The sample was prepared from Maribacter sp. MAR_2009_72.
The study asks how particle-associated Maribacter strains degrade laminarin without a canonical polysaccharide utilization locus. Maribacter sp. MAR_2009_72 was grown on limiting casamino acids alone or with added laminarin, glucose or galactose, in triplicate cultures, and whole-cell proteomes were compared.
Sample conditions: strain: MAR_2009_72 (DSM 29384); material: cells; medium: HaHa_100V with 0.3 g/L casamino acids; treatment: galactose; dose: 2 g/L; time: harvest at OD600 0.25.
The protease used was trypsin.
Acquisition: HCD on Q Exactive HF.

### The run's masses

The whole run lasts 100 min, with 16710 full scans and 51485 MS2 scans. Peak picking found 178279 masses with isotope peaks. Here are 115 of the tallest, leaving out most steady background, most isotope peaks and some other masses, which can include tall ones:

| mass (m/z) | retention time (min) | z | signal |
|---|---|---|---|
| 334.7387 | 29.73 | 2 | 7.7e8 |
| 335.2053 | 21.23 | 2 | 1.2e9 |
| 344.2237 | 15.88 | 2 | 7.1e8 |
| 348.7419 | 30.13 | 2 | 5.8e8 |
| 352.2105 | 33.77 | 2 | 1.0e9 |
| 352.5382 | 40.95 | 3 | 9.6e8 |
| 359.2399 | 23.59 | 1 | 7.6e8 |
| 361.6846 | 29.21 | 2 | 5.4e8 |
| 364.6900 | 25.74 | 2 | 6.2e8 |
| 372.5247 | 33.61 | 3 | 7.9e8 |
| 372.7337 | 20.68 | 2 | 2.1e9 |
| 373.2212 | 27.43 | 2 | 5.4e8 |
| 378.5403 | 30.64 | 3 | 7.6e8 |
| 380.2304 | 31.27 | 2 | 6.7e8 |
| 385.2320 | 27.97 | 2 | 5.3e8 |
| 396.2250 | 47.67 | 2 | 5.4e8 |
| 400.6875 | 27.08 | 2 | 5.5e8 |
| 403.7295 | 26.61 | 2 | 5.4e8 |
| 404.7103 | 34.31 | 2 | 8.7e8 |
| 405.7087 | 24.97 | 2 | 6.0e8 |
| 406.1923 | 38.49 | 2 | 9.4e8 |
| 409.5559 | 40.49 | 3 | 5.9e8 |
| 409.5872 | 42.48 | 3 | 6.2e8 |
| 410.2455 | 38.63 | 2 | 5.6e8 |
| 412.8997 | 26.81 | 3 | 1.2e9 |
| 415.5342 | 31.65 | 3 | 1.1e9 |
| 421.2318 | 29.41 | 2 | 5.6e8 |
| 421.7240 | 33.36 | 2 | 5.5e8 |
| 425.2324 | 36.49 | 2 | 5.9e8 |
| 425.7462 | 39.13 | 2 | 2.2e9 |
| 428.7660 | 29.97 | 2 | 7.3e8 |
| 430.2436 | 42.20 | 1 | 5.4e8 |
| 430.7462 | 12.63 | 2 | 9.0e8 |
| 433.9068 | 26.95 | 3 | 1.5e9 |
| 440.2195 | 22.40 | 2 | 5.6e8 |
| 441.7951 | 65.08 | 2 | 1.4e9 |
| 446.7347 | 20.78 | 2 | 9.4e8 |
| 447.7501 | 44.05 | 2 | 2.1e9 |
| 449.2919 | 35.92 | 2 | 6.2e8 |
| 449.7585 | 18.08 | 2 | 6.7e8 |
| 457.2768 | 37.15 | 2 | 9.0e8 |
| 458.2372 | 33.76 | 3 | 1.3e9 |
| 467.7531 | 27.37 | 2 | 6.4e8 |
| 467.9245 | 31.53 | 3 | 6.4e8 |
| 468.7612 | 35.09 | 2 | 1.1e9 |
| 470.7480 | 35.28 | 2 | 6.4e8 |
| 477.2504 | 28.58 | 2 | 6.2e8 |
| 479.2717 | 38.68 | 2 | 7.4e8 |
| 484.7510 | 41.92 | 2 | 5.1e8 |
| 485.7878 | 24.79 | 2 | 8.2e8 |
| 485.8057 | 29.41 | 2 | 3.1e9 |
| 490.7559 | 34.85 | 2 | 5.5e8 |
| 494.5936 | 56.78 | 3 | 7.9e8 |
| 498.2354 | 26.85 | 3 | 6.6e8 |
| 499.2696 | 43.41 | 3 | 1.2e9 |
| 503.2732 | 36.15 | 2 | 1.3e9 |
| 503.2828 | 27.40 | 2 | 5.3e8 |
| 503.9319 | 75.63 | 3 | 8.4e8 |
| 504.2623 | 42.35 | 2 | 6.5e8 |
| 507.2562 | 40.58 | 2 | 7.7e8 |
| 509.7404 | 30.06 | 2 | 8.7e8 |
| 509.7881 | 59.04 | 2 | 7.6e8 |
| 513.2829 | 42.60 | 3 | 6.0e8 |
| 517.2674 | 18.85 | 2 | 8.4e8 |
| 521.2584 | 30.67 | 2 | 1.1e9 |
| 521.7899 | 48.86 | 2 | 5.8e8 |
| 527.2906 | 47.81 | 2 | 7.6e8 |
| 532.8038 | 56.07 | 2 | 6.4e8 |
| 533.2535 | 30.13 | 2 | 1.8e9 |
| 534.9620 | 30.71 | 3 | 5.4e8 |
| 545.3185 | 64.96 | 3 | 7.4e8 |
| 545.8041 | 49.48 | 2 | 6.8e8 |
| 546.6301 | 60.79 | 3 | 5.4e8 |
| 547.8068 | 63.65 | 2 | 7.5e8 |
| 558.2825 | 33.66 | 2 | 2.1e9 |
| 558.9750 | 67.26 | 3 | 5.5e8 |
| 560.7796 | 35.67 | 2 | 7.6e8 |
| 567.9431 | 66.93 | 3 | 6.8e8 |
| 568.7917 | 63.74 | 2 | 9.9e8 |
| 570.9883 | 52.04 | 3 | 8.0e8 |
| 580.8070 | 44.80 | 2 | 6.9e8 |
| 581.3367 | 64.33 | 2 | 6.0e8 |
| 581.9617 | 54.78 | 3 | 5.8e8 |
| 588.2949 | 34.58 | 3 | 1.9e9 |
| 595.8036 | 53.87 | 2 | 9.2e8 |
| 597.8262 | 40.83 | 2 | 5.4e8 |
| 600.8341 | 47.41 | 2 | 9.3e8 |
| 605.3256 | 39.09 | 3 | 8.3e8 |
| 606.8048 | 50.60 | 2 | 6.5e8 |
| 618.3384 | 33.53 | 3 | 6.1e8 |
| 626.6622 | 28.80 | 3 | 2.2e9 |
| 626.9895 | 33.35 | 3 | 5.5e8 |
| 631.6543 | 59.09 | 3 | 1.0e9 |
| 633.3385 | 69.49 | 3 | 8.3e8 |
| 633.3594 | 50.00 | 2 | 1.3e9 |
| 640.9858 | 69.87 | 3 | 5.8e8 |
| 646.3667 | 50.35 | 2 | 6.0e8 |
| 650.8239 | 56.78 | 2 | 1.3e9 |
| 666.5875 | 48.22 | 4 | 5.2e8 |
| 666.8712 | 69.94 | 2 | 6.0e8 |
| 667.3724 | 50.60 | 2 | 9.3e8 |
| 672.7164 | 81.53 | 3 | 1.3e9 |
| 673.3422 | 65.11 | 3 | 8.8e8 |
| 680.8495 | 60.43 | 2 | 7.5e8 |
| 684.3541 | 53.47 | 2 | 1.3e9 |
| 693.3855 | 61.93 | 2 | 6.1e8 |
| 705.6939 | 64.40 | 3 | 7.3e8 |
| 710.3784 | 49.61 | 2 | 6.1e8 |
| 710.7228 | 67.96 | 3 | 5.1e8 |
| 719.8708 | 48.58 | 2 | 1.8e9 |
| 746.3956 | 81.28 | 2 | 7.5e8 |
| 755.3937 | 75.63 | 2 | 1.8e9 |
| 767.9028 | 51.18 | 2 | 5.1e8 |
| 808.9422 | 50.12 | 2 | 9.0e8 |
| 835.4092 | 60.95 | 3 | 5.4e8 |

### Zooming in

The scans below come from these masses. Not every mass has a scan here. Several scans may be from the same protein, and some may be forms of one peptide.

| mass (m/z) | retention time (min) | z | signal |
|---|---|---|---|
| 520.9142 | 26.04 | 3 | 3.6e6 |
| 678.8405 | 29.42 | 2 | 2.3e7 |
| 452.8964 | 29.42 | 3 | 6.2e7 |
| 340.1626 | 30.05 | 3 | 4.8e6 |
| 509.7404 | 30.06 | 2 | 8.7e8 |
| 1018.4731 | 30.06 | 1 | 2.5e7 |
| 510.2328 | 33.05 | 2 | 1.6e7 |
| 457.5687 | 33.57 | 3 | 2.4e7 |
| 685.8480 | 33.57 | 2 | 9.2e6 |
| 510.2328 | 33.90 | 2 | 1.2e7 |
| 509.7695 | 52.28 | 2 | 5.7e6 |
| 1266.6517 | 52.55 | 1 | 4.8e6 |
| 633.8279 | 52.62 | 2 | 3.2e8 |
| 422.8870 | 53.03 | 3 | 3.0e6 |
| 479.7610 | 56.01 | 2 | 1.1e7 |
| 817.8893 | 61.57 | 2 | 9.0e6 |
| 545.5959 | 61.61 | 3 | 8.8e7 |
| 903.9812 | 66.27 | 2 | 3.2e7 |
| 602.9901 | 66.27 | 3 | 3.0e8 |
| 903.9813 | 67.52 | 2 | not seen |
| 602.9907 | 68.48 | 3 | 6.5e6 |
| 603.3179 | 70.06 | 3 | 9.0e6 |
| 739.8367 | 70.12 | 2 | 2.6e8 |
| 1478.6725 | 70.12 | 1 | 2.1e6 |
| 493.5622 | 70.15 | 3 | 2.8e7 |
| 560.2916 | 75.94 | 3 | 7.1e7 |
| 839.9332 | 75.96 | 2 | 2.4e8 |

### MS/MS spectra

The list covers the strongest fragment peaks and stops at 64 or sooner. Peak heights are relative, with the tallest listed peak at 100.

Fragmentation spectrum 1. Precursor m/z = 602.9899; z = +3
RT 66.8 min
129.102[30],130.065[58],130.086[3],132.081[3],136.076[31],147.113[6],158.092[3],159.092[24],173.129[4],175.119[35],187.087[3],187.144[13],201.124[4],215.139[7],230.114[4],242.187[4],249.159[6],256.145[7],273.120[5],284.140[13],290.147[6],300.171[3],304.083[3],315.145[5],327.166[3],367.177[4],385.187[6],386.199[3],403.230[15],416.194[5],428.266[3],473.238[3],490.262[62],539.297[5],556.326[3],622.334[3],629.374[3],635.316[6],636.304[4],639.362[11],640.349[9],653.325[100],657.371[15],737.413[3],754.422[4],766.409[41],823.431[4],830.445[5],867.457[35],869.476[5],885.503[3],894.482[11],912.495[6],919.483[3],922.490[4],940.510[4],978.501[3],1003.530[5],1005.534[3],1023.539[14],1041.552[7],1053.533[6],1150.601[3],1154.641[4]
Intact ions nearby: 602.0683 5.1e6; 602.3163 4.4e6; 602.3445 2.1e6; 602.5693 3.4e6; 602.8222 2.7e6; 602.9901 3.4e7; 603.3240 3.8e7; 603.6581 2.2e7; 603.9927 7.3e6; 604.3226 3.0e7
Peptide call: KLWQTPWTLYSLDR 99%
Protein: TonB-linked outer membrane protein, SusC/RagA family (SAMN05192540_1382, A0A1H4LQY5, Maribacter dokdonensis)
Peak annotations: 175.119 -> y1 | 290.147 -> y2 | 403.230 -> y3 | 490.262 -> y4 | 653.325 -> y5 | 327.166 -> y5^2 | 766.409 -> y6 | 867.457 -> y7 | 1053.533 -> y8 | 1150.601 -> y9 | 242.187 -> b2 | 428.266 -> b3 | 556.326 -> b4 | 657.371 -> b5 | 754.422 -> b6 | 940.510 -> b7 | 1041.552 -> b8 | 1154.641 -> b9 | 158.092 -> y1-NH3 | 273.120 -> y2-NH3 | 386.199 -> y3-NH3 | 473.238 -> y4-NH3 | 635.316 -> y5-H2O | 636.304 -> y5-NH3 | 539.297 -> b4-NH3 | 639.362 -> b5-H2O | 640.349 -> b5-NH3 | 922.490 -> b7-H2O | 1023.539 -> b8-H2O | 629.374 -> a5 | 173.129 -> int SL-CO | 187.144 -> int TL-CO | 201.124 -> int SL | 215.139 -> int TL | 230.114 -> int QT | 256.145 -> int PW-CO | 284.140 -> int PW | 300.171 -> int LW | 315.145 -> int WQ | 367.177 -> int TPW-H2O | 385.187 -> int TPW | 416.194 -> int WQT | 136.076 -> imm(Y) | 159.092 -> imm(W)

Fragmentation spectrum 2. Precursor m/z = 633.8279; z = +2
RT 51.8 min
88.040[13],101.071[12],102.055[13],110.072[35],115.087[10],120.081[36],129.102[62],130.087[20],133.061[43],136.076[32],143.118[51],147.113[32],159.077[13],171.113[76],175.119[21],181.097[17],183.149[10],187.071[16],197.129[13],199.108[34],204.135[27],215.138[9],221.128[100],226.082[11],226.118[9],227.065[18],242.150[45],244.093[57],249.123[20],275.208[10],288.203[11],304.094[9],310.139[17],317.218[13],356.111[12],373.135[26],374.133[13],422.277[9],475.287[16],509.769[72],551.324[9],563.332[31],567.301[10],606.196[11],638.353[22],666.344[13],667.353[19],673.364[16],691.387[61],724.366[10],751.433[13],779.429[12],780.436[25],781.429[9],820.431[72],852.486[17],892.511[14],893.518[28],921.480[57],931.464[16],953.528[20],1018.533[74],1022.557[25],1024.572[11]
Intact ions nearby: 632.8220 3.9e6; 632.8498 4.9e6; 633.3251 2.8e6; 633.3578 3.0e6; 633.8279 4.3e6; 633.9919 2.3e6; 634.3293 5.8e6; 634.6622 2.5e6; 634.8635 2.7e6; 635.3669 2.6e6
Peptide call: TFPTEGAGAIFR 99%
Protein: TonB-linked outer membrane protein, SusC/RagA family (SAMN05192540_1382, A0A1H4LQY5, Maribacter dokdonensis)
Peak annotations: 175.119 -> y1 | 563.332 -> y5 | 691.387 -> y7 | 820.431 -> y8 | 921.480 -> y9 | 1018.533 -> y10 | 509.769 -> y10^2 | 249.123 -> b2 | 221.128 -> a2 | 242.150 -> int GAI | 102.055 -> imm(E) | 120.081 -> imm(F)

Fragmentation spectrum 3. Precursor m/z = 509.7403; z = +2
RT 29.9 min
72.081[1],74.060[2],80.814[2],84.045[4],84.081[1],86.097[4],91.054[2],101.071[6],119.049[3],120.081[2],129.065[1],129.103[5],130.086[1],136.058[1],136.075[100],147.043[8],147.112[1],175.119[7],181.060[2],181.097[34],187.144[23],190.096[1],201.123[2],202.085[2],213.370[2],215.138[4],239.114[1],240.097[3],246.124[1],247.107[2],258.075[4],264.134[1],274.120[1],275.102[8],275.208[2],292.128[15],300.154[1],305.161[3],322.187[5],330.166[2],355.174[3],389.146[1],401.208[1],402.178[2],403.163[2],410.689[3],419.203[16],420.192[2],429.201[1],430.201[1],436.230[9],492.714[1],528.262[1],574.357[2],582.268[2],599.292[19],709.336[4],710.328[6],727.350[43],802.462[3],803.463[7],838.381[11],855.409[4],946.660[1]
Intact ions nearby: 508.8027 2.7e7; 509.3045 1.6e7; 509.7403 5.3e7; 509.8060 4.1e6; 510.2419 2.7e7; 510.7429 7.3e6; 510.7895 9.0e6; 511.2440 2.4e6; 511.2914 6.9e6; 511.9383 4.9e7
Peptide call: YQQYNFR 99%
Protein: TonB-linked outer membrane protein, SusC/RagA family (SAMN05192540_1382, A0A1H4LQY5, Maribacter dokdonensis)
Peak annotations: 175.119 -> y1 | 322.187 -> y2 | 436.230 -> y3 | 599.292 -> y4 | 300.154 -> y4^2 | 727.350 -> y5 | 855.409 -> y6 | 292.128 -> b2 | 305.161 -> y2-NH3 | 419.203 -> y3-NH3 | 582.268 -> y4-NH3 | 710.328 -> y5-NH3 | 838.381 -> y6-NH3 | 274.120 -> b2-H2O | 275.102 -> b2-NH3 | 402.178 -> b3-H2O | 403.163 -> b3-NH3 | 264.134 -> a2 | 84.045 -> imm(Q-NH3) | 101.071 -> imm(Q) | 120.081 -> imm(F) | 136.075 -> imm(Y)

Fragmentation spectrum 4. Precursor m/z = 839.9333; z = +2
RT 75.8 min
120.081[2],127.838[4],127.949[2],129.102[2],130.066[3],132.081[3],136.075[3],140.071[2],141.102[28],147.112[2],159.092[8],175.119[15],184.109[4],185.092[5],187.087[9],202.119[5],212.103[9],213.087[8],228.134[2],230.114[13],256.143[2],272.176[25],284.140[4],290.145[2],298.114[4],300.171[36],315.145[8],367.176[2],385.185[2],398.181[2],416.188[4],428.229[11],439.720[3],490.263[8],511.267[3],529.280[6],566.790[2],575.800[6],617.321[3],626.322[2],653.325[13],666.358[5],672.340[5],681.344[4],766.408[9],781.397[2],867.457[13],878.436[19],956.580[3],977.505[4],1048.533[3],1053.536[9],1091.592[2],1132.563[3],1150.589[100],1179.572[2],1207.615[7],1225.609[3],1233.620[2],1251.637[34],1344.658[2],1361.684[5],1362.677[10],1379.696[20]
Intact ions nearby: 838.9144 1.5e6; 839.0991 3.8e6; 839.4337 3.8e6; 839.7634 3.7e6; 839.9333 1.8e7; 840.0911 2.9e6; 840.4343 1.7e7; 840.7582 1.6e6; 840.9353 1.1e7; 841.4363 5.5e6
Against scan 1, this peptide measures about 128.10 Da lighter. Shared peaks include scan 1's y1, y2, y4, y5, y6, y7, y8 and y9. Shifted by that mass: scan 1's b3 to 300.171 (b2 here), b4 to 428.229 (b3 here), b5 to 529.280 (b4 here).
Peptide call: LWQTPWTLYSLDR 99%
Protein: TonB-linked outer membrane protein, SusC/RagA family (SAMN05192540_1382, A0A1H4LQY5, Maribacter dokdonensis)
Peak annotations: 175.119 -> y1 | 290.145 -> y2 | 490.263 -> y4 | 653.325 -> y5 | 766.408 -> y6 | 867.457 -> y7 | 1053.536 -> y8 | 1150.589 -> y9 | 575.800 -> y9^2 | 1251.637 -> y10 | 1379.696 -> y11 | 300.171 -> b2 | 428.229 -> b3 | 529.280 -> b4 | 566.790 -> y9-H2O^2 | 1233.620 -> y10-H2O | 617.321 -> y10-H2O^2 | 1361.684 -> y11-H2O | 1362.677 -> y11-NH3 | 681.344 -> y11-H2O^2 | 511.267 -> b4-H2O | 272.176 -> a2 | 202.119 -> int QT-CO | 212.103 -> int QT-H2O | 230.114 -> int QT | 256.143 -> int PW-CO | 284.140 -> int PW | 315.145 -> int WQ | 367.176 -> int TPW-H2O | 385.185 -> int TPW | 136.075 -> imm(Y) | 159.092 -> imm(W)

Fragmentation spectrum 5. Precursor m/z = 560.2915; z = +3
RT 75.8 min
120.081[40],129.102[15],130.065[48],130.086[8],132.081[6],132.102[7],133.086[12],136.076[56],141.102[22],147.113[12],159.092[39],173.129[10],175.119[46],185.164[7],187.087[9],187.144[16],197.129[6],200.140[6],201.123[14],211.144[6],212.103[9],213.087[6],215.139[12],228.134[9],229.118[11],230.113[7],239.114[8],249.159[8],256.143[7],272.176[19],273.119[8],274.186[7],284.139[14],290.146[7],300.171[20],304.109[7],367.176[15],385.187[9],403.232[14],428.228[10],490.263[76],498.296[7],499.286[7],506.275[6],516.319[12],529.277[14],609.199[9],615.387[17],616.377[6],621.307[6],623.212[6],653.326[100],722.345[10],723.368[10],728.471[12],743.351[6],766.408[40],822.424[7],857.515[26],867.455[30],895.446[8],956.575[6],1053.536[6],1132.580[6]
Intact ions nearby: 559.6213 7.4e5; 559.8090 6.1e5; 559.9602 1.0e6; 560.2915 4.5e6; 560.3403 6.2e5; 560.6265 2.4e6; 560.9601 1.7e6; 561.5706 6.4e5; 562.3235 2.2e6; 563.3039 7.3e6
The same neutral mass as scan 4, at another charge and at about the same time. Shared peaks include that scan's b4, y1, y2, y4, y5, y6, y7 and y8.
Peptide call: LWQTPWTLYSLDR 99%
Protein: TonB-linked outer membrane protein, SusC/RagA family (SAMN05192540_1382, A0A1H4LQY5, Maribacter dokdonensis)
Peak annotations: 175.119 -> y1 | 290.146 -> y2 | 403.232 -> y3 | 490.263 -> y4 | 653.326 -> y5 | 766.408 -> y6 | 867.455 -> y7 | 1053.536 -> y8 | 300.171 -> b2 | 428.228 -> b3 | 529.277 -> b4 | 273.119 -> y2-NH3 | 1132.580 -> y9-H2O | 895.446 -> b7-H2O | 272.176 -> a2 | 173.129 -> int SL-CO | 187.144 -> int TL-CO | 197.129 -> int TL-H2O | 201.123 -> int SL | 212.103 -> int QT-H2O | 215.139 -> int TL | 229.118 -> int LD | 230.113 -> int QT | 256.143 -> int PW-CO | 284.139 -> int PW | 367.176 -> int TPW-H2O | 385.187 -> int TPW | 136.076 -> imm(Y) | 159.092 -> imm(W)

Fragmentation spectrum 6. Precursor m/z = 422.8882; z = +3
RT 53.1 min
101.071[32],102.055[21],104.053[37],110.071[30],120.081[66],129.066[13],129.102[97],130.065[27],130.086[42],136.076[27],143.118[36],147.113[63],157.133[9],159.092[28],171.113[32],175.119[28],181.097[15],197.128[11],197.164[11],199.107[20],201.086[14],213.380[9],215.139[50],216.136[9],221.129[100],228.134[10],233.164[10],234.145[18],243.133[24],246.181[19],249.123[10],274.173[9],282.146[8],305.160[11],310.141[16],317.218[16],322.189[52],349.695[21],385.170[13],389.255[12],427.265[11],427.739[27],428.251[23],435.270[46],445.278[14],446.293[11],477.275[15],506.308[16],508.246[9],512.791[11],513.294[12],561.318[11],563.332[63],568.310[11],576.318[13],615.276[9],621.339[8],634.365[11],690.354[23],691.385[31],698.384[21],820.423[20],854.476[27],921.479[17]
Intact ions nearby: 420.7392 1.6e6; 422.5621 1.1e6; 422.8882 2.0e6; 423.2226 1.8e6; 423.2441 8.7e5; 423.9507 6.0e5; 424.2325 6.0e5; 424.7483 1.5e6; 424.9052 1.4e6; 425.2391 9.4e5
The same neutral mass as scan 2, at another charge. The peaks in common include scan 2's b2, y1, y5, y7, y8 and y9.
Peptide call: TFPTEGAGAIFR 99%
Protein: TonB-linked outer membrane protein, SusC/RagA family (SAMN05192540_1382, A0A1H4LQY5, Maribacter dokdonensis)
Peak annotations: 175.119 -> y1 | 322.189 -> y2 | 435.270 -> y3 | 506.308 -> y4 | 563.332 -> y5 | 634.365 -> y6 | 691.385 -> y7 | 820.423 -> y8 | 921.479 -> y9 | 249.123 -> b2 | 305.160 -> y2-NH3 | 615.276 -> b6-H2O | 221.129 -> a2 | 385.170 -> int PTEG | 102.055 -> imm(E) | 120.081 -> imm(F)
Looks chimeric with: KFIWDMQAVK [z=3] - 147.113 -> y1 | 246.181 -> y2 | 317.218 -> y3 | 389.255 -> b3 | 445.278 -> y4 | 576.318 -> y5

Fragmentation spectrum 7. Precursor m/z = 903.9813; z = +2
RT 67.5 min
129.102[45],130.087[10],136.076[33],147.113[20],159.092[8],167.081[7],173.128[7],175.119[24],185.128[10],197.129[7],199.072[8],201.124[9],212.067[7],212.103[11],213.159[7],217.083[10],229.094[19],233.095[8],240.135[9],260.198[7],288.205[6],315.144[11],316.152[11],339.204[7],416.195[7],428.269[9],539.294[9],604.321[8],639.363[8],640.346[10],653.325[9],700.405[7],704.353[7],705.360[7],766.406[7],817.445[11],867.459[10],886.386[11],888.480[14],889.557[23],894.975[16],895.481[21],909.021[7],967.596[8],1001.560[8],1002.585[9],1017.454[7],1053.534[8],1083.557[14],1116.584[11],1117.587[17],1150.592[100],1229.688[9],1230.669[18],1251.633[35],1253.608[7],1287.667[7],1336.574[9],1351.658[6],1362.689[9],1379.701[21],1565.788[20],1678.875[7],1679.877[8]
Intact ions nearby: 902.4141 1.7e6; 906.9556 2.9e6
The same neutral mass as scan 1, in a different charge state. Recurring here: that scan's b3, y1, y5, y6, y7, y8 and y9.
Peptide call: KLWQTPWTLYSLDR 99%
Protein: TonB-linked outer membrane protein, SusC/RagA family (SAMN05192540_1382, A0A1H4LQY5, Maribacter dokdonensis)
Peak annotations: 175.119 -> y1 | 653.325 -> y5 | 766.406 -> y6 | 867.459 -> y7 | 1053.534 -> y8 | 1150.592 -> y9 | 1251.633 -> y10 | 1379.701 -> y11 | 1565.788 -> y12 | 1678.875 -> y13 | 428.269 -> b3 | 1362.689 -> y11-NH3 | 539.294 -> b4-NH3 | 639.363 -> b5-H2O | 640.346 -> b5-NH3 | 894.975 -> prec-H2O^2 | 895.481 -> prec-NH3^2 | 173.128 -> int SL-CO | 201.124 -> int SL | 315.144 -> int WQ | 316.152 -> int SLD | 416.195 -> int WQT | 136.076 -> imm(Y) | 159.092 -> imm(W) | 1679.877 -> y13 13C

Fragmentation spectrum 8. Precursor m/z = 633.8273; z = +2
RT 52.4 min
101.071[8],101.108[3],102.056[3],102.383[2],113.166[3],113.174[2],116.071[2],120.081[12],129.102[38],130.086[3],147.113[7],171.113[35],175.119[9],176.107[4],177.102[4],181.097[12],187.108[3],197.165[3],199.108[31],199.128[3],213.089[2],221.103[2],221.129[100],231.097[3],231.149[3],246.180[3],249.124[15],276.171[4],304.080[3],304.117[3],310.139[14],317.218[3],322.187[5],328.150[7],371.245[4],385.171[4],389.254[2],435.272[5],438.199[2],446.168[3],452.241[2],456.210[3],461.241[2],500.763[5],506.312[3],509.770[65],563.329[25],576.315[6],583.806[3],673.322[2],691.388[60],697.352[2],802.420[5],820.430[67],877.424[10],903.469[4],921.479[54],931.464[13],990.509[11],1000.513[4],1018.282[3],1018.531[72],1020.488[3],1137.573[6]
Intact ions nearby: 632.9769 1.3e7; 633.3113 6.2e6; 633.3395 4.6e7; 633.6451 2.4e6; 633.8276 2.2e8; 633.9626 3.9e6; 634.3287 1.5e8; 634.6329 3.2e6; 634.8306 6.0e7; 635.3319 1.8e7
The same precursor as scan 2. The peaks in common include that scan's b2, y1, y5, y7, y8, y9, y10 and y10^2.
Peptide call: TFPTEGAGAIFR 99%
Protein: TonB-linked outer membrane protein, SusC/RagA family (SAMN05192540_1382, A0A1H4LQY5, Maribacter dokdonensis)
Peak annotations: 175.119 -> y1 | 322.187 -> y2 | 435.272 -> y3 | 506.312 -> y4 | 563.329 -> y5 | 691.388 -> y7 | 820.430 -> y8 | 921.479 -> y9 | 461.241 -> y9^2 | 1018.531 -> y10 | 509.770 -> y10^2 | 249.124 -> b2 | 802.420 -> y8-H2O | 903.469 -> y9-H2O | 452.241 -> y9-H2O^2 | 1000.513 -> y10-H2O | 500.763 -> y10-H2O^2 | 221.129 -> a2 | 171.113 -> int PT-CO | 181.097 -> int PT-H2O | 199.108 -> int PT | 213.089 -> int TE-H2O | 231.097 -> int TE | 310.139 -> int PTE-H2O | 328.150 -> int PTE | 385.171 -> int PTEG | 456.210 -> int PTEGA | 102.056 -> imm(E) | 120.081 -> imm(F)

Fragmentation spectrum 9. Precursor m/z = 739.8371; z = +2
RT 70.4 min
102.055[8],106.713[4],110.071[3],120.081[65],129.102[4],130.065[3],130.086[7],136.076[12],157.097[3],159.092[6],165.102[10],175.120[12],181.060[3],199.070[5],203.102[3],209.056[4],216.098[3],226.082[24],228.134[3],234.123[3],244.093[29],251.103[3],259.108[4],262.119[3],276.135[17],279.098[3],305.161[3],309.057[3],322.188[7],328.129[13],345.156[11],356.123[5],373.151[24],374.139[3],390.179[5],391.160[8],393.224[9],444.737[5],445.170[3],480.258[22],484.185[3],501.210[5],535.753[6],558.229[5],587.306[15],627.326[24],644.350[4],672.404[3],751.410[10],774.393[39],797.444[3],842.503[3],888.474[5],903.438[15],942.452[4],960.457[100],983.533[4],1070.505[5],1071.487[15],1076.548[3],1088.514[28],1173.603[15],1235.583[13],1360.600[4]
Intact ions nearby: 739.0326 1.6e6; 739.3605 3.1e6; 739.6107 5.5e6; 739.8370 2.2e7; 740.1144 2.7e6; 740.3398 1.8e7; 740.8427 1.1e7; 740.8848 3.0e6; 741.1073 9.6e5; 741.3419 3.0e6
Peptide call: ENFQGEFFSAFR 99%
Protein: TonB-linked outer membrane protein, SusC/RagA family (SAMN05192540_1382, A0A1H4LQY5, Maribacter dokdonensis)
Peak annotations: 175.120 -> y1 | 322.188 -> y2 | 393.224 -> y3 | 480.258 -> y4 | 627.326 -> y5 | 774.393 -> y6 | 903.438 -> y7 | 960.457 -> y8 | 1088.514 -> y9 | 1235.583 -> y10 | 244.093 -> b2 | 391.160 -> b3 | 305.161 -> y2-NH3 | 942.452 -> y8-H2O | 1070.505 -> y9-H2O | 1071.487 -> y9-NH3 | 535.753 -> y9-H2O^2 | 226.082 -> b2-H2O | 373.151 -> b3-H2O | 374.139 -> b3-NH3 | 501.210 -> b4-H2O | 558.229 -> b5-H2O | 102.055 -> a1 | 216.098 -> a2 | 234.123 -> int NF-CO | 262.119 -> int NF | 276.135 -> int FQ | 390.179 -> int NFQ | 120.081 -> imm(F)

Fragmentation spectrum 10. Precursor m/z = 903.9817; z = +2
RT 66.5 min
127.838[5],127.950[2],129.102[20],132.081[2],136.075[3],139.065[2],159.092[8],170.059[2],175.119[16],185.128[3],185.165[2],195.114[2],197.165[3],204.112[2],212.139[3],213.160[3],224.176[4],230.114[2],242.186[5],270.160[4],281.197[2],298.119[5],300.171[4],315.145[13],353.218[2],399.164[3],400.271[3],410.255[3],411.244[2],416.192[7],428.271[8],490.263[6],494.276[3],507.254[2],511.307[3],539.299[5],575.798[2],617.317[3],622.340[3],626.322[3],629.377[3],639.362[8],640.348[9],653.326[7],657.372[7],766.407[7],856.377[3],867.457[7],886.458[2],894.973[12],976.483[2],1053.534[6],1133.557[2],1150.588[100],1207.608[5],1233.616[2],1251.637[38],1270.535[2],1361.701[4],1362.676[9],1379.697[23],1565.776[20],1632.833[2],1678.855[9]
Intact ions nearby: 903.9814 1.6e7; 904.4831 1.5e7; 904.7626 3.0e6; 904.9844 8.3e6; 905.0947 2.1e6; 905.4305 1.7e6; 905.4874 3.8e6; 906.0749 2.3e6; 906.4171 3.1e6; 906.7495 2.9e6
Same precursor as scan 7. The peaks in common include scan 7's y6, y7, y8, y9, y10, y11, y12 and y13.
Peptide call: KLWQTPWTLYSLDR 99%
Protein: TonB-linked outer membrane protein, SusC/RagA family (SAMN05192540_1382, A0A1H4LQY5, Maribacter dokdonensis)
Peak annotations: 175.119 -> y1 | 490.263 -> y4 | 653.326 -> y5 | 766.407 -> y6 | 867.457 -> y7 | 1053.534 -> y8 | 1150.588 -> y9 | 575.798 -> y9^2 | 1251.637 -> y10 | 626.322 -> y10^2 | 1379.697 -> y11 | 1565.776 -> y12 | 1678.855 -> y13 | 242.186 -> b2 | 657.372 -> b5 | 1632.833 -> b13 | 1133.557 -> y9-NH3 | 1233.616 -> y10-H2O | 617.317 -> y10-H2O^2 | 1362.676 -> y11-NH3 | 224.176 -> b2-H2O | 410.255 -> b3-H2O | 411.244 -> b3-NH3 | 539.299 -> b4-NH3 | 639.362 -> b5-H2O | 640.348 -> b5-NH3 | 400.271 -> a3 | 629.377 -> a5 | 894.973 -> prec-H2O^2 | 230.114 -> int QT | 300.171 -> int LW | 315.145 -> int WQ | 416.192 -> int WQT | 136.075 -> imm(Y) | 159.092 -> imm(W)

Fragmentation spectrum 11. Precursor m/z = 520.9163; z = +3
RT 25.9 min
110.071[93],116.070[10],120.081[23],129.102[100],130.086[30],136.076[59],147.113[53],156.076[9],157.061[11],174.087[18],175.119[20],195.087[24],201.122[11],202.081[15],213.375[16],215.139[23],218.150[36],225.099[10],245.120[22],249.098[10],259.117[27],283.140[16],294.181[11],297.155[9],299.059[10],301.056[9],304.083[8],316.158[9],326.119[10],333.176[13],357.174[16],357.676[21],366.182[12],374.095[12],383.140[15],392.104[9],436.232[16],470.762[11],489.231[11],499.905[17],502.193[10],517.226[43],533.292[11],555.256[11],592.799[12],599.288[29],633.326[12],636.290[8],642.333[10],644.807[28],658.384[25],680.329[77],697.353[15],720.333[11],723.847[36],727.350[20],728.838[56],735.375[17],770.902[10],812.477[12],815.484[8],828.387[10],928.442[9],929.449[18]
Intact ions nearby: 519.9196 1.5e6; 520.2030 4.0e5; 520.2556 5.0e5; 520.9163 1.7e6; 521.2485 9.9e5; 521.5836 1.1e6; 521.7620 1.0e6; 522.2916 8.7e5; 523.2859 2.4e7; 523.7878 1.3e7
Against scan 3, the neutral mass is about 542.26 Da heavier. The peaks in common include scan 3's y1, y3, y4 and y5.
Peptide call: NSANRYQQYNFR 95%
Protein: TonB-linked outer membrane protein, SusC/RagA family (SAMN05192540_1382, A0A1H4LQY5, Maribacter dokdonensis)
Peak annotations: 175.119 -> y1 | 436.232 -> y3 | 599.288 -> y4 | 727.350 -> y5 | 644.807 -> y9^2 | 680.329 -> y10^2 | 723.847 -> y11^2 | 202.081 -> b2 | 636.290 -> y9-NH3^2 | 174.087 -> a2 | 245.120 -> a3 | 120.081 -> imm(F) | 136.076 -> imm(Y)

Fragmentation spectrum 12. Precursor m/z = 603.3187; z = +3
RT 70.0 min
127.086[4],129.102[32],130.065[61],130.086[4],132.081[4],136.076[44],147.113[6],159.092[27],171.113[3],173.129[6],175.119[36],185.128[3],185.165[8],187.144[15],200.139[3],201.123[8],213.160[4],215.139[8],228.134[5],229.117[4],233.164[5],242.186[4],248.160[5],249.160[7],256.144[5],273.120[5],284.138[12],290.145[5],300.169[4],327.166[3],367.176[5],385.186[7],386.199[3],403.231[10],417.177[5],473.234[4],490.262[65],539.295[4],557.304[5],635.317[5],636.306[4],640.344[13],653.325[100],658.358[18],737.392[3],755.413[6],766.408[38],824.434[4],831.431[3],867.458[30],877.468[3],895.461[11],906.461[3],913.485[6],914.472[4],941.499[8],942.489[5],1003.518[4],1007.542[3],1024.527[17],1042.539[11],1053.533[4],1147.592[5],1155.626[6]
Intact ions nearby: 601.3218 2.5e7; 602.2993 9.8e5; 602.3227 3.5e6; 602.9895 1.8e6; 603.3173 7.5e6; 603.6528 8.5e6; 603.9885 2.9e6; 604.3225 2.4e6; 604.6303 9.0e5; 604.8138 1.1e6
Compared with scan 10, the neutral mass is about 0.99 Da heavier. The peaks in common include scan 10's b2, y1, y4, y5, y6, y7 and y8. Moved by the same mass: that scan's b5 to 658.358.
Peptide call: KLWQ[+0.9840]TPWTLYSLDR 98%
Protein: TonB-linked outer membrane protein, SusC/RagA family (SAMN05192540_1382, A0A1H4LQY5, Maribacter dokdonensis)
Peak annotations: 175.119 -> y1 | 290.145 -> y2 | 403.231 -> y3 | 490.262 -> y4 | 653.325 -> y5 | 327.166 -> y5^2 | 766.408 -> y6 | 867.458 -> y7 | 1053.533 -> y8 | 242.186 -> b2 | 557.304 -> b4 | 658.358 -> b5 | 755.413 -> b6 | 941.499 -> b7 | 1042.539 -> b8 | 1155.626 -> b9 | 273.120 -> y2-NH3 | 386.199 -> y3-NH3 | 473.234 -> y4-NH3 | 635.317 -> y5-H2O | 636.306 -> y5-NH3 | 831.431 -> y13-H2O^2 | 539.295 -> b4-H2O | 640.344 -> b5-H2O | 737.392 -> b6-H2O | 1024.527 -> b8-H2O | 173.129 -> int SL-CO | 187.144 -> int TL-CO | 201.123 -> int SL | 215.139 -> int TL | 229.117 -> int LD | 256.144 -> int PW-CO | 284.138 -> int PW | 300.169 -> int LW | 367.176 -> int TPW-H2O | 385.186 -> int TPW | 417.177 -> int WQ[+0.9840]T | 136.076 -> imm(Y) | 159.092 -> imm(W)

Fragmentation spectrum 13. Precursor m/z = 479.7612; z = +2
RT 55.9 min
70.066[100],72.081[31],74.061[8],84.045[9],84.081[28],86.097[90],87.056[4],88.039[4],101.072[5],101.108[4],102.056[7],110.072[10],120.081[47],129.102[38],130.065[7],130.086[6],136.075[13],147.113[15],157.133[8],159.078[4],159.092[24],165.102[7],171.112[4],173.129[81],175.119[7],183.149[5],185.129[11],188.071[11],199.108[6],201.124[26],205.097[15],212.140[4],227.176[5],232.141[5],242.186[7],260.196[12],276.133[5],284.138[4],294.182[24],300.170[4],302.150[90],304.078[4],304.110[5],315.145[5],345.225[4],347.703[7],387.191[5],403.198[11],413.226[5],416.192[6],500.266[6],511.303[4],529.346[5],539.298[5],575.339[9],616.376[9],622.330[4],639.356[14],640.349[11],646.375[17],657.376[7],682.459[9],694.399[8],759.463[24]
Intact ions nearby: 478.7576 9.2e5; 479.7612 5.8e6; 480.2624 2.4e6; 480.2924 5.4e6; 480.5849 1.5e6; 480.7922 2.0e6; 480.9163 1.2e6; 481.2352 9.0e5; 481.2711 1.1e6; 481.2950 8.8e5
Relative to scan 1, the neutral mass is about 848.44 Da lighter. Recurring here: scan 1's b2 and b5. Moved by the same mass: that scan's y8 to 205.097 (y1 here).
Peptide call: KLWQTPW 90%
Protein: TonB-linked outer membrane protein, SusC/RagA family (SAMN05192540_1382, A0A1H4LQY5, Maribacter dokdonensis)
Peak annotations: 205.097 -> y1 | 302.150 -> y2 | 403.198 -> y3 | 242.186 -> b2 | 657.376 -> b5 | 284.138 -> y2-H2O | 539.298 -> b4-NH3 | 639.356 -> b5-H2O | 640.349 -> b5-NH3 | 101.108 -> a1 | 416.192 -> int WQT | 70.066 -> imm(P) | 74.061 -> imm(T) | 84.045 -> imm(Q-NH3) | 84.081 -> imm(K-NH3) | 86.097 -> imm(L/I) | 101.072 -> imm(Q) | 159.092 -> imm(W)

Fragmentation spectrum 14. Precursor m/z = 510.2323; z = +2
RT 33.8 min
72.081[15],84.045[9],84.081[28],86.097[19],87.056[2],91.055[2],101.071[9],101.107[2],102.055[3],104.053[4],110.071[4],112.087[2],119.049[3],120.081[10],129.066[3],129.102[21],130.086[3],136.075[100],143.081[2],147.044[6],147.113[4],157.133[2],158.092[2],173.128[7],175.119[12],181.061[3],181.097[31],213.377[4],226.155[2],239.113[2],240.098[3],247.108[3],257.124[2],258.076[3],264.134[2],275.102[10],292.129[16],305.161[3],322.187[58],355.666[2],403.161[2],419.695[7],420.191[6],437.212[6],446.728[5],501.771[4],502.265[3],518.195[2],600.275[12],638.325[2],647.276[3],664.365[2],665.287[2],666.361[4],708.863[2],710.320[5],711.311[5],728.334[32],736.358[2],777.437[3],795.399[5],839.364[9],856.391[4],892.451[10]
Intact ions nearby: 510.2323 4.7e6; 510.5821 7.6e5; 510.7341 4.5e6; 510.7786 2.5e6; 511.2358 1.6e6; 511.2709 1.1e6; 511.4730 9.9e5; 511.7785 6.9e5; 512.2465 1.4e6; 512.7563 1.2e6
Compared with scan 3, this peptide measures about 0.98 Da heavier. Shared peaks include scan 3's b2, y1 and y2. Moved by the same mass: scan 3's y3 to 437.212, y4 to 600.275, y5 to 728.334, y6 to 856.391.
Peptide call: YQQYN[+0.9840]FR 99%
Protein: TonB-linked outer membrane protein, SusC/RagA family (SAMN05192540_1382, A0A1H4LQY5, Maribacter dokdonensis)
Peak annotations: 175.119 -> y1 | 322.187 -> y2 | 437.212 -> y3 | 600.275 -> y4 | 728.334 -> y5 | 856.391 -> y6 | 292.129 -> b2 | 420.191 -> b3 | 158.092 -> y1-NH3 | 305.161 -> y2-NH3 | 711.311 -> y5-NH3 | 839.364 -> y6-NH3 | 275.102 -> b2-NH3 | 403.161 -> b3-NH3 | 264.134 -> a2 | 257.124 -> int QQ | 84.045 -> imm(Q-NH3) | 101.071 -> imm(Q) | 112.087 -> imm(R-NH3) | 120.081 -> imm(F) | 136.075 -> imm(Y)

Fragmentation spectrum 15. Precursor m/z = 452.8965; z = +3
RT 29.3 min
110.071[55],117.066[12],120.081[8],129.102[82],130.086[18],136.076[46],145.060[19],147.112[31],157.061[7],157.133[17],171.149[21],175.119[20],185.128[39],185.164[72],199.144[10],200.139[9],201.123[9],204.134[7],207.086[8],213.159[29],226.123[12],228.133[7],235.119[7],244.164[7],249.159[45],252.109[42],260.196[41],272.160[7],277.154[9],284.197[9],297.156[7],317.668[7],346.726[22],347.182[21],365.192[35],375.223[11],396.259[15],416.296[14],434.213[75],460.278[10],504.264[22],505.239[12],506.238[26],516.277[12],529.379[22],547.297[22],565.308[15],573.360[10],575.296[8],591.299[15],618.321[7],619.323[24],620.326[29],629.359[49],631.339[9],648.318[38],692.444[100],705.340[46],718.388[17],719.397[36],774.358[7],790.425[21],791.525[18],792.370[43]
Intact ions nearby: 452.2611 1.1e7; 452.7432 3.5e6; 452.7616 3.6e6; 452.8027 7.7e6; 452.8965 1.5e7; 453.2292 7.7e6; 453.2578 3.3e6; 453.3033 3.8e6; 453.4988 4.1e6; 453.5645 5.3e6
Peptide call: HNLSISGGSEDLK 99%
Protein: TonB-linked outer membrane protein, SusC/RagA family (SAMN05192540_1382, A0A1H4LQY5, Maribacter dokdonensis)
Peak annotations: 147.112 -> y1 | 260.196 -> y2 | 375.223 -> y3 | 504.264 -> y4 | 591.299 -> y5 | 648.318 -> y6 | 705.340 -> y7 | 792.370 -> y8 | 252.109 -> b2 | 365.192 -> b3 | 565.308 -> b5 | 129.102 -> y1-H2O | 130.086 -> y1-NH3 | 774.358 -> y8-H2O | 347.182 -> b3-H2O | 434.213 -> b4-H2O | 547.297 -> b5-H2O | 317.668 -> b6-H2O^2 | 110.071 -> imm(H)

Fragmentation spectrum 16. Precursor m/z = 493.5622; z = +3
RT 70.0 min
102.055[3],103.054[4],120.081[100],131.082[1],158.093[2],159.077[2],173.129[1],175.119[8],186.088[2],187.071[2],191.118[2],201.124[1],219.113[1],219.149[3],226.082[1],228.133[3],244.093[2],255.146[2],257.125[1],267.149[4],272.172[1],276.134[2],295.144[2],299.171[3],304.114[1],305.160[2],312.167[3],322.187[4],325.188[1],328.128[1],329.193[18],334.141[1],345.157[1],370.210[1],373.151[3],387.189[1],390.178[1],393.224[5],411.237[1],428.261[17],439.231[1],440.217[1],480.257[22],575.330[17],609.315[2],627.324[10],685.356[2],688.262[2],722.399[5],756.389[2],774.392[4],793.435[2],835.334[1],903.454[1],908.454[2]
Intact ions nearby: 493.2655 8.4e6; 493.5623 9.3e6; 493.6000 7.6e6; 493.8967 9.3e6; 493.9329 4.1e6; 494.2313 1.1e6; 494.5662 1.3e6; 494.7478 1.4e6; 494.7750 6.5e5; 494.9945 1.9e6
The same neutral mass as scan 9, in a different charge state and at about the same time. The peaks in common include scan 9's b2, y1, y2, y3, y4, y5 and y6.
Peptide call: ENFQGEFFSAFR 99%
Protein: TonB-linked outer membrane protein, SusC/RagA family (SAMN05192540_1382, A0A1H4LQY5, Maribacter dokdonensis)
Peak annotations: 175.119 -> y1 | 322.187 -> y2 | 393.224 -> y3 | 480.257 -> y4 | 627.324 -> y5 | 774.392 -> y6 | 244.093 -> b2 | 158.093 -> y1-NH3 | 305.160 -> y2-NH3 | 609.315 -> y5-H2O | 756.389 -> y6-H2O | 226.082 -> b2-H2O | 373.151 -> b3-H2O | 688.262 -> b6-NH3 | 102.055 -> a1 | 131.082 -> int SA-CO | 159.077 -> int SA | 186.088 -> int QG | 187.071 -> int GE | 191.118 -> int AF-CO | 219.113 -> int AF | 267.149 -> int FF-CO | 276.134 -> int FQ | 295.144 -> int FF | 334.141 -> int GEF | 390.178 -> int NFQ | 120.081 -> imm(F)
Looks chimeric with: INAASLDAFFVGPR [z=3] - 228.133 -> b2 | 272.172 -> y2 | 299.171 -> b3 | 329.193 -> y3 | 370.210 -> b4 | 428.261 -> y4 | 575.330 -> y5 | 685.356 -> b7 | 722.399 -> y6 | 793.435 -> y7 | 903.454 -> b9

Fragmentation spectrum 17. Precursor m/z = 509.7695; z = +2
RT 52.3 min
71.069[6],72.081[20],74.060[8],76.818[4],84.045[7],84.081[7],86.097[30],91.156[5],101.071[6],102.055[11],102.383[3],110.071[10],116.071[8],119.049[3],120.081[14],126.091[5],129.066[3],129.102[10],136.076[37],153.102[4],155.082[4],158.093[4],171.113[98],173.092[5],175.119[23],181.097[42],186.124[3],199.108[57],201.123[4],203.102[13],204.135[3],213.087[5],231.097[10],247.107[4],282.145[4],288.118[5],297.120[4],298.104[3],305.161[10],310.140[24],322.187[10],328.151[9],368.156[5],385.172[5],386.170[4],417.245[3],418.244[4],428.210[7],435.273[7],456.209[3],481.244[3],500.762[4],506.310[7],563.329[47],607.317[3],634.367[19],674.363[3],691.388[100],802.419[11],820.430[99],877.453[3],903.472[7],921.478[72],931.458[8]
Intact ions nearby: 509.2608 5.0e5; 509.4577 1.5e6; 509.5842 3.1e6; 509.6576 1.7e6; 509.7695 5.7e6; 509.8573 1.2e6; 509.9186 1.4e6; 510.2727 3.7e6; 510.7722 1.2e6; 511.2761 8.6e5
Compared with scan 8, this peptide measures about 248.12 Da lighter. The peaks in common include that scan's y1, y2, y3, y4, y5, y7, y8 and y9.
Peptide call: PTEGAGAIFR 99%
Protein: TonB-linked outer membrane protein, SusC/RagA family (SAMN05192540_1382, A0A1H4LQY5, Maribacter dokdonensis)
Peak annotations: 175.119 -> y1 | 322.187 -> y2 | 435.273 -> y3 | 506.310 -> y4 | 563.329 -> y5 | 634.367 -> y6 | 691.388 -> y7 | 820.430 -> y8 | 921.478 -> y9 | 199.108 -> b2 | 328.151 -> b3 | 385.172 -> b4 | 456.209 -> b5 | 158.093 -> y1-NH3 | 305.161 -> y2-NH3 | 418.244 -> y3-NH3 | 674.363 -> y7-NH3 | 802.419 -> y8-H2O | 903.472 -> y9-H2O | 181.097 -> b2-H2O | 310.140 -> b3-H2O | 171.113 -> a2 | 500.762 -> prec-H2O^2 | 101.071 -> int GA-CO | 129.066 -> int GA | 203.102 -> int TE-CO | 213.087 -> int TE-H2O | 231.097 -> int TE | 288.118 -> int TEG | 74.060 -> imm(T) | 84.045 -> imm(E-H2O) | 86.097 -> imm(L/I) | 102.055 -> imm(E) | 120.081 -> imm(F)

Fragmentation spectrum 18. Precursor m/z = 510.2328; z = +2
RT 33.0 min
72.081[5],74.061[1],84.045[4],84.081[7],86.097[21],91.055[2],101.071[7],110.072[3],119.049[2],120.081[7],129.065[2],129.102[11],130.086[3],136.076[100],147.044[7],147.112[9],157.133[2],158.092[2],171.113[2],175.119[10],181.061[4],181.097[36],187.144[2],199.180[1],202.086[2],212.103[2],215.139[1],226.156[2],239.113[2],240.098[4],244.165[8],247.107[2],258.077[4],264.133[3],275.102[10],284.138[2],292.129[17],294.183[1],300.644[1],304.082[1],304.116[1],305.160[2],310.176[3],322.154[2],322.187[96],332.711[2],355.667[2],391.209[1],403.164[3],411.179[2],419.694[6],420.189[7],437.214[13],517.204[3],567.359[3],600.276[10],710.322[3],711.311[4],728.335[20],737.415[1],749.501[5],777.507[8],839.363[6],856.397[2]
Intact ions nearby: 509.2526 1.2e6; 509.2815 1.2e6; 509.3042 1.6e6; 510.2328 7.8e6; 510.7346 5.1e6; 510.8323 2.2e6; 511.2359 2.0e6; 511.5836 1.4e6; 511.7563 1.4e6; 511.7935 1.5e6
The same precursor as scan 14. The peaks in common include scan 14's b2, b3, y1, y2, y3, y4, y5 and y6.
Peptide call: YQQYN[+0.9840]FR 99%
Protein: TonB-linked outer membrane protein, SusC/RagA family (SAMN05192540_1382, A0A1H4LQY5, Maribacter dokdonensis)
Peak annotations: 175.119 -> y1 | 322.187 -> y2 | 437.214 -> y3 | 600.276 -> y4 | 300.644 -> y4^2 | 728.335 -> y5 | 856.397 -> y6 | 292.129 -> b2 | 420.189 -> b3 | 158.092 -> y1-NH3 | 305.160 -> y2-NH3 | 711.311 -> y5-NH3 | 839.363 -> y6-NH3 | 275.102 -> b2-NH3 | 403.164 -> b3-NH3 | 264.133 -> a2 | 84.045 -> imm(Q-NH3) | 101.071 -> imm(Q) | 120.081 -> imm(F) | 136.076 -> imm(Y)

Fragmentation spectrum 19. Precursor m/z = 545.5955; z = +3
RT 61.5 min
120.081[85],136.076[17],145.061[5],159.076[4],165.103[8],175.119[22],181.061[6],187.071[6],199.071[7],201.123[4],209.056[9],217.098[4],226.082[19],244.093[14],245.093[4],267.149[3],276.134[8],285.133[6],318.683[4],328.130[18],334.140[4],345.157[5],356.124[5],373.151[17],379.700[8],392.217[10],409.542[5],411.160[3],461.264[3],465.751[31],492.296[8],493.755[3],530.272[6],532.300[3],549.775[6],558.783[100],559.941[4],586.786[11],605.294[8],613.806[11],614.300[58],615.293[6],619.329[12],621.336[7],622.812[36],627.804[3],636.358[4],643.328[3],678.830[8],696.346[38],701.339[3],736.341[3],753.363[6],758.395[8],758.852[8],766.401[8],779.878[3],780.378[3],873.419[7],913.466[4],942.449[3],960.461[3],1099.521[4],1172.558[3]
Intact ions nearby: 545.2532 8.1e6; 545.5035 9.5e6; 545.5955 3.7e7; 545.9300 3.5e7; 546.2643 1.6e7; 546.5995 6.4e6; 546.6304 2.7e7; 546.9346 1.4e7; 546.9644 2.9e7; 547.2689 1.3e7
Relative to scan 16, the neutral mass is about 156.10 Da heavier. The peaks in common include scan 16's b2 and y1. Moved by the same mass: scan 16's y4 to 636.358 (y5 here).
Peptide call: ENFQGEFFSAFRR 99%
Protein: TonB-linked outer membrane protein, SusC/RagA family (SAMN05192540_1382, A0A1H4LQY5, Maribacter dokdonensis)
Peak annotations: 175.119 -> y1 | 636.358 -> y5 | 318.683 -> y5^2 | 392.217 -> y6^2 | 465.751 -> y7^2 | 530.272 -> y8^2 | 558.783 -> y9^2 | 622.812 -> y10^2 | 696.346 -> y11^2 | 753.363 -> y12^2 | 244.093 -> b2 | 461.264 -> y3-NH3 | 532.300 -> y4-NH3 | 619.329 -> y5-NH3 | 766.401 -> y6-NH3 | 913.466 -> y7-NH3 | 549.775 -> y9-H2O^2 | 613.806 -> y10-H2O^2 | 614.300 -> y10-NH3^2 | 226.082 -> b2-H2O | 373.151 -> b3-H2O | 159.076 -> int SA | 187.071 -> int GE | 276.134 -> int FQ | 334.140 -> int GEF | 120.081 -> imm(F)

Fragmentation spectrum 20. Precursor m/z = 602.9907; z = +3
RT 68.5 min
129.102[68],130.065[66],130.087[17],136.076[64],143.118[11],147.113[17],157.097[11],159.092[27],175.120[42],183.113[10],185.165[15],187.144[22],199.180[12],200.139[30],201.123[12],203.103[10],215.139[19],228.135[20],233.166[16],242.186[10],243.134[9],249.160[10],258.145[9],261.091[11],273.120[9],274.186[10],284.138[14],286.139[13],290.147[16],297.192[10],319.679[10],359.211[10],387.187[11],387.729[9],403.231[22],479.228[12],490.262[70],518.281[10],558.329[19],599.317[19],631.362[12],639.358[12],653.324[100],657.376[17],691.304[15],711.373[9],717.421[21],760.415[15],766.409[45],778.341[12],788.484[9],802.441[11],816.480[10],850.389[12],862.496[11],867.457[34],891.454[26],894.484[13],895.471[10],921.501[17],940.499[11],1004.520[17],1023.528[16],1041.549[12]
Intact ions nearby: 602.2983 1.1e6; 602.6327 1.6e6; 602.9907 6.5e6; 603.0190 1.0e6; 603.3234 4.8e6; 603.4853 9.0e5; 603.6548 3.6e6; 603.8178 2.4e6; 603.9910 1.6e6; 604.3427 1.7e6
Same neutral mass as scan 10, in a different charge state, but 2 min later. Shared peaks include scan 10's b2, b5, y1, y4, y5, y6 and y7.
Peptide call: KLWQTPWTLYSLDR 99%
Protein: TonB-linked outer membrane protein, SusC/RagA family (SAMN05192540_1382, A0A1H4LQY5, Maribacter dokdonensis)
Peak annotations: 175.120 -> y1 | 290.147 -> y2 | 403.231 -> y3 | 490.262 -> y4 | 653.324 -> y5 | 766.409 -> y6 | 867.457 -> y7 | 242.186 -> b2 | 657.376 -> b5 | 940.499 -> b7 | 1041.549 -> b8 | 273.120 -> y2-NH3 | 639.358 -> b5-H2O | 1023.528 -> b8-H2O | 136.076 -> imm(Y) | 159.092 -> imm(W)
Looks chimeric with: TTIKNPFLMELLEEK [z=3] - 147.113 -> y1 | 203.103 -> b2 | 518.281 -> y4 | 558.329 -> b5 | 631.362 -> y5 | 802.441 -> b7 | 891.454 -> y7

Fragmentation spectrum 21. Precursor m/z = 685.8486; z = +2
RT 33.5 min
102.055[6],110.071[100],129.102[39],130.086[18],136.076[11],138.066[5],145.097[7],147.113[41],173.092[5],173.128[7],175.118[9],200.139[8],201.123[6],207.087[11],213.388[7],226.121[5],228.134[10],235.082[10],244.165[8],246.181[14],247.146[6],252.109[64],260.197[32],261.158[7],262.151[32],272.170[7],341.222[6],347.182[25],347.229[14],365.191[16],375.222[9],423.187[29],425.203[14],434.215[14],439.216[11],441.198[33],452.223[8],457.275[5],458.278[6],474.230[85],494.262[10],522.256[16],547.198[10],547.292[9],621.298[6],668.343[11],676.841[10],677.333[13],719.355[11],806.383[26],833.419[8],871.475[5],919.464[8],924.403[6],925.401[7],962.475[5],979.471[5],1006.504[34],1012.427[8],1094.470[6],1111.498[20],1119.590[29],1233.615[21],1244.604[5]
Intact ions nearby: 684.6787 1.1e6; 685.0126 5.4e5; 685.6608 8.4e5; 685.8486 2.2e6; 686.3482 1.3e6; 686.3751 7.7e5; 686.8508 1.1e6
Compared with scan 15, the neutral mass is about 14.01 Da heavier. Shared peaks include that scan's b2, b3, y1, y2 and y3. Shifted by that mass: that scan's y7 to 719.355, y8 to 806.383.
Peptide call: HNLSISGGSE[+14.0157]DLK 85%
Protein: TonB-linked outer membrane protein, SusC/RagA family (SAMN05192540_1382, A0A1H4LQY5, Maribacter dokdonensis)
Peak annotations: 147.113 -> y1 | 260.197 -> y2 | 375.222 -> y3 | 719.355 -> y7 | 806.383 -> y8 | 919.464 -> y9 | 1006.504 -> y10 | 1119.590 -> y11 | 1233.615 -> y12 | 252.109 -> b2 | 365.191 -> b3 | 452.223 -> b4 | 1111.498 -> b11 | 129.102 -> y1-H2O | 130.086 -> y1-NH3 | 235.082 -> b2-NH3 | 347.182 -> b3-H2O | 434.215 -> b4-H2O | 547.292 -> b5-H2O | 1094.470 -> b11-NH3 | 676.841 -> prec-H2O^2 | 677.333 -> prec-NH3^2 | 173.128 -> int LS-CO | 200.139 -> int NL-CO | 201.123 -> int LS | 228.134 -> int NL | 110.071 -> imm(H)

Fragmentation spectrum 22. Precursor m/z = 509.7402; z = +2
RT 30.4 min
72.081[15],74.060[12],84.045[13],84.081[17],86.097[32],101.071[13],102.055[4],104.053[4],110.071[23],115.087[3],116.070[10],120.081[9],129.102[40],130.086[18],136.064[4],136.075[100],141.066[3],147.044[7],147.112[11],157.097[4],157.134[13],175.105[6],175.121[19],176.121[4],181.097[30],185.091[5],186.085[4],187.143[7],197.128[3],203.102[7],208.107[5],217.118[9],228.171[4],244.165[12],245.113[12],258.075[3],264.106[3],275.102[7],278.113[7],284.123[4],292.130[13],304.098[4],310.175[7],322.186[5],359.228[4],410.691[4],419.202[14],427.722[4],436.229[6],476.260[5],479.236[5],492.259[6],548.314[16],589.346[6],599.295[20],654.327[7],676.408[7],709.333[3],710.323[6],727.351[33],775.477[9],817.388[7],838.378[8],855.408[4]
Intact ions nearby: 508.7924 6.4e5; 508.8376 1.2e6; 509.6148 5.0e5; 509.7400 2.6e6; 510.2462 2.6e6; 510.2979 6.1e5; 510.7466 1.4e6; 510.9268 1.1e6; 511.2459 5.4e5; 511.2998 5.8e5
Same precursor as scan 3. Shared peaks include scan 3's b2, y1, y2, y3, y4, y5 and y6.
Peptide call: YQQYNFR 99%
Protein: TonB-linked outer membrane protein, SusC/RagA family (SAMN05192540_1382, A0A1H4LQY5, Maribacter dokdonensis)
Peak annotations: 175.121 -> y1 | 322.186 -> y2 | 436.229 -> y3 | 599.295 -> y4 | 727.351 -> y5 | 855.408 -> y6 | 292.130 -> b2 | 419.202 -> y3-NH3 | 710.323 -> y5-NH3 | 838.378 -> y6-NH3 | 275.102 -> b2-NH3 | 84.045 -> imm(Q-NH3) | 101.071 -> imm(Q) | 120.081 -> imm(F) | 136.075 -> imm(Y)

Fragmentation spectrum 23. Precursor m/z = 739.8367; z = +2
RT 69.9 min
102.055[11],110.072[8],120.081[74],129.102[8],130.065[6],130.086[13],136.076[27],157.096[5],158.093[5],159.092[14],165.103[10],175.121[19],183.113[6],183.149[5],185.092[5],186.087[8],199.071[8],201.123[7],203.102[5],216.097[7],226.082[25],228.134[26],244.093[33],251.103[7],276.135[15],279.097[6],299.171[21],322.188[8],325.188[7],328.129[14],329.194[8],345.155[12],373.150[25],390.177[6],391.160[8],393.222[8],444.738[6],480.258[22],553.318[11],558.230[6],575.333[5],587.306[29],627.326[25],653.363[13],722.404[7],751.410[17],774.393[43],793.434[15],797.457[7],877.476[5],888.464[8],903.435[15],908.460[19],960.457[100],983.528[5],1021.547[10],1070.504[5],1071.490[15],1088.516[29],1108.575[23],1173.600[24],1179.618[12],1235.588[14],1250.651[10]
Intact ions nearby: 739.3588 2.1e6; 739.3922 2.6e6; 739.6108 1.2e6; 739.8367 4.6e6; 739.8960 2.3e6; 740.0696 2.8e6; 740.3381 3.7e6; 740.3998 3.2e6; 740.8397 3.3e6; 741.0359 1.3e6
Same precursor as scan 9. Shared peaks include that scan's y3, y4, y5, y6, y7, y8, y9 and y10.
Peptide call: ENFQGEFFSAFR 99%
Protein: TonB-linked outer membrane protein, SusC/RagA family (SAMN05192540_1382, A0A1H4LQY5, Maribacter dokdonensis)
Peak annotations: 175.121 -> y1 | 322.188 -> y2 | 393.222 -> y3 | 480.258 -> y4 | 627.326 -> y5 | 774.393 -> y6 | 903.435 -> y7 | 960.457 -> y8 | 1088.516 -> y9 | 1235.588 -> y10 | 244.093 -> b2 | 391.160 -> b3 | 158.093 -> y1-NH3 | 1070.504 -> y9-H2O | 1071.490 -> y9-NH3 | 226.082 -> b2-H2O | 373.150 -> b3-H2O | 558.230 -> b5-H2O | 102.055 -> a1 | 216.097 -> a2 | 186.087 -> int QG | 276.135 -> int FQ | 390.177 -> int NFQ | 120.081 -> imm(F)

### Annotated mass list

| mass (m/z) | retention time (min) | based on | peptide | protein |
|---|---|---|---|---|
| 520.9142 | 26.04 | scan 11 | NSANRYQQYNFR | TonB-linked outer membrane protein, SusC/RagA family (A0A1H4LQY5) |
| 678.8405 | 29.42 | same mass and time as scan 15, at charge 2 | HNLSISGGSEDLK | TonB-linked outer membrane protein, SusC/RagA family (A0A1H4LQY5) |
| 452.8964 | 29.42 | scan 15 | HNLSISGGSEDLK | TonB-linked outer membrane protein, SusC/RagA family (A0A1H4LQY5) |
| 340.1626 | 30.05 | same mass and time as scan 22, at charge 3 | YQQYNFR | TonB-linked outer membrane protein, SusC/RagA family (A0A1H4LQY5) |
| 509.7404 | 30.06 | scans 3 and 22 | YQQYNFR | TonB-linked outer membrane protein, SusC/RagA family (A0A1H4LQY5) |
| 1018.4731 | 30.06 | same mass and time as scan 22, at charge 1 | YQQYNFR | TonB-linked outer membrane protein, SusC/RagA family (A0A1H4LQY5) |
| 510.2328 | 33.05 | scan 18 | YQQYN[+0.9840]FR | TonB-linked outer membrane protein, SusC/RagA family (A0A1H4LQY5) |
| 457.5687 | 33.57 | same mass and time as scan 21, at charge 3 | HNLSISGGSE[+14.0157]DLK | TonB-linked outer membrane protein, SusC/RagA family (A0A1H4LQY5) |
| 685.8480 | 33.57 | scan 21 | HNLSISGGSE[+14.0157]DLK | TonB-linked outer membrane protein, SusC/RagA family (A0A1H4LQY5) |
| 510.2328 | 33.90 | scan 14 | YQQYN[+0.9840]FR | TonB-linked outer membrane protein, SusC/RagA family (A0A1H4LQY5) |
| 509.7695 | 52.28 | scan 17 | PTEGAGAIFR | TonB-linked outer membrane protein, SusC/RagA family (A0A1H4LQY5) |
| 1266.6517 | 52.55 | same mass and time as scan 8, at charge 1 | TFPTEGAGAIFR | TonB-linked outer membrane protein, SusC/RagA family (A0A1H4LQY5) |
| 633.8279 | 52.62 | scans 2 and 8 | TFPTEGAGAIFR | TonB-linked outer membrane protein, SusC/RagA family (A0A1H4LQY5) |
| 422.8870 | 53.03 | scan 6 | TFPTEGAGAIFR | TonB-linked outer membrane protein, SusC/RagA family (A0A1H4LQY5) |
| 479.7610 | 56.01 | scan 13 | KLWQTPW | TonB-linked outer membrane protein, SusC/RagA family (A0A1H4LQY5) |
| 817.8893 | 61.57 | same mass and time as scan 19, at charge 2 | ENFQGEFFSAFRR | TonB-linked outer membrane protein, SusC/RagA family (A0A1H4LQY5) |
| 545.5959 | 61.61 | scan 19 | ENFQGEFFSAFRR | TonB-linked outer membrane protein, SusC/RagA family (A0A1H4LQY5) |
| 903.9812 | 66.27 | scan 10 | KLWQTPWTLYSLDR | TonB-linked outer membrane protein, SusC/RagA family (A0A1H4LQY5) |
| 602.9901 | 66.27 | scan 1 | KLWQTPWTLYSLDR | TonB-linked outer membrane protein, SusC/RagA family (A0A1H4LQY5) |
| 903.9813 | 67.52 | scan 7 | KLWQTPWTLYSLDR | TonB-linked outer membrane protein, SusC/RagA family (A0A1H4LQY5) |
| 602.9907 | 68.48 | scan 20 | KLWQTPWTLYSLDR | TonB-linked outer membrane protein, SusC/RagA family (A0A1H4LQY5) |
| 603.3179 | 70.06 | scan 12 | KLWQ[+0.9840]TPWTLYSLDR | TonB-linked outer membrane protein, SusC/RagA family (A0A1H4LQY5) |
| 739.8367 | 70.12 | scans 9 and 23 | ENFQGEFFSAFR | TonB-linked outer membrane protein, SusC/RagA family (A0A1H4LQY5) |
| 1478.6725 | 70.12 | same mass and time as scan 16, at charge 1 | ENFQGEFFSAFR | TonB-linked outer membrane protein, SusC/RagA family (A0A1H4LQY5) |
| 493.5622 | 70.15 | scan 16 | ENFQGEFFSAFR | TonB-linked outer membrane protein, SusC/RagA family (A0A1H4LQY5) |
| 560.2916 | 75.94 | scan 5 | LWQTPWTLYSLDR | TonB-linked outer membrane protein, SusC/RagA family (A0A1H4LQY5) |
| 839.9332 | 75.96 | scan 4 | LWQTPWTLYSLDR | TonB-linked outer membrane protein, SusC/RagA family (A0A1H4LQY5) |

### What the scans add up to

- Scans 1, 2, 3, 4, 5, 6, 7, 8, 9, 10, 11, 12, 13, 14, 15, 16, 17, 18, 19, 20, 21, 22 and 23: 10 peptides of TonB-linked outer membrane protein, SusC/RagA family (SAMN05192540_1382, A0A1H4LQY5, Maribacter dokdonensis). These scans cover residues 358-370, 386-397, 422-433, 511-524 and 585-597 of its 1083 residues.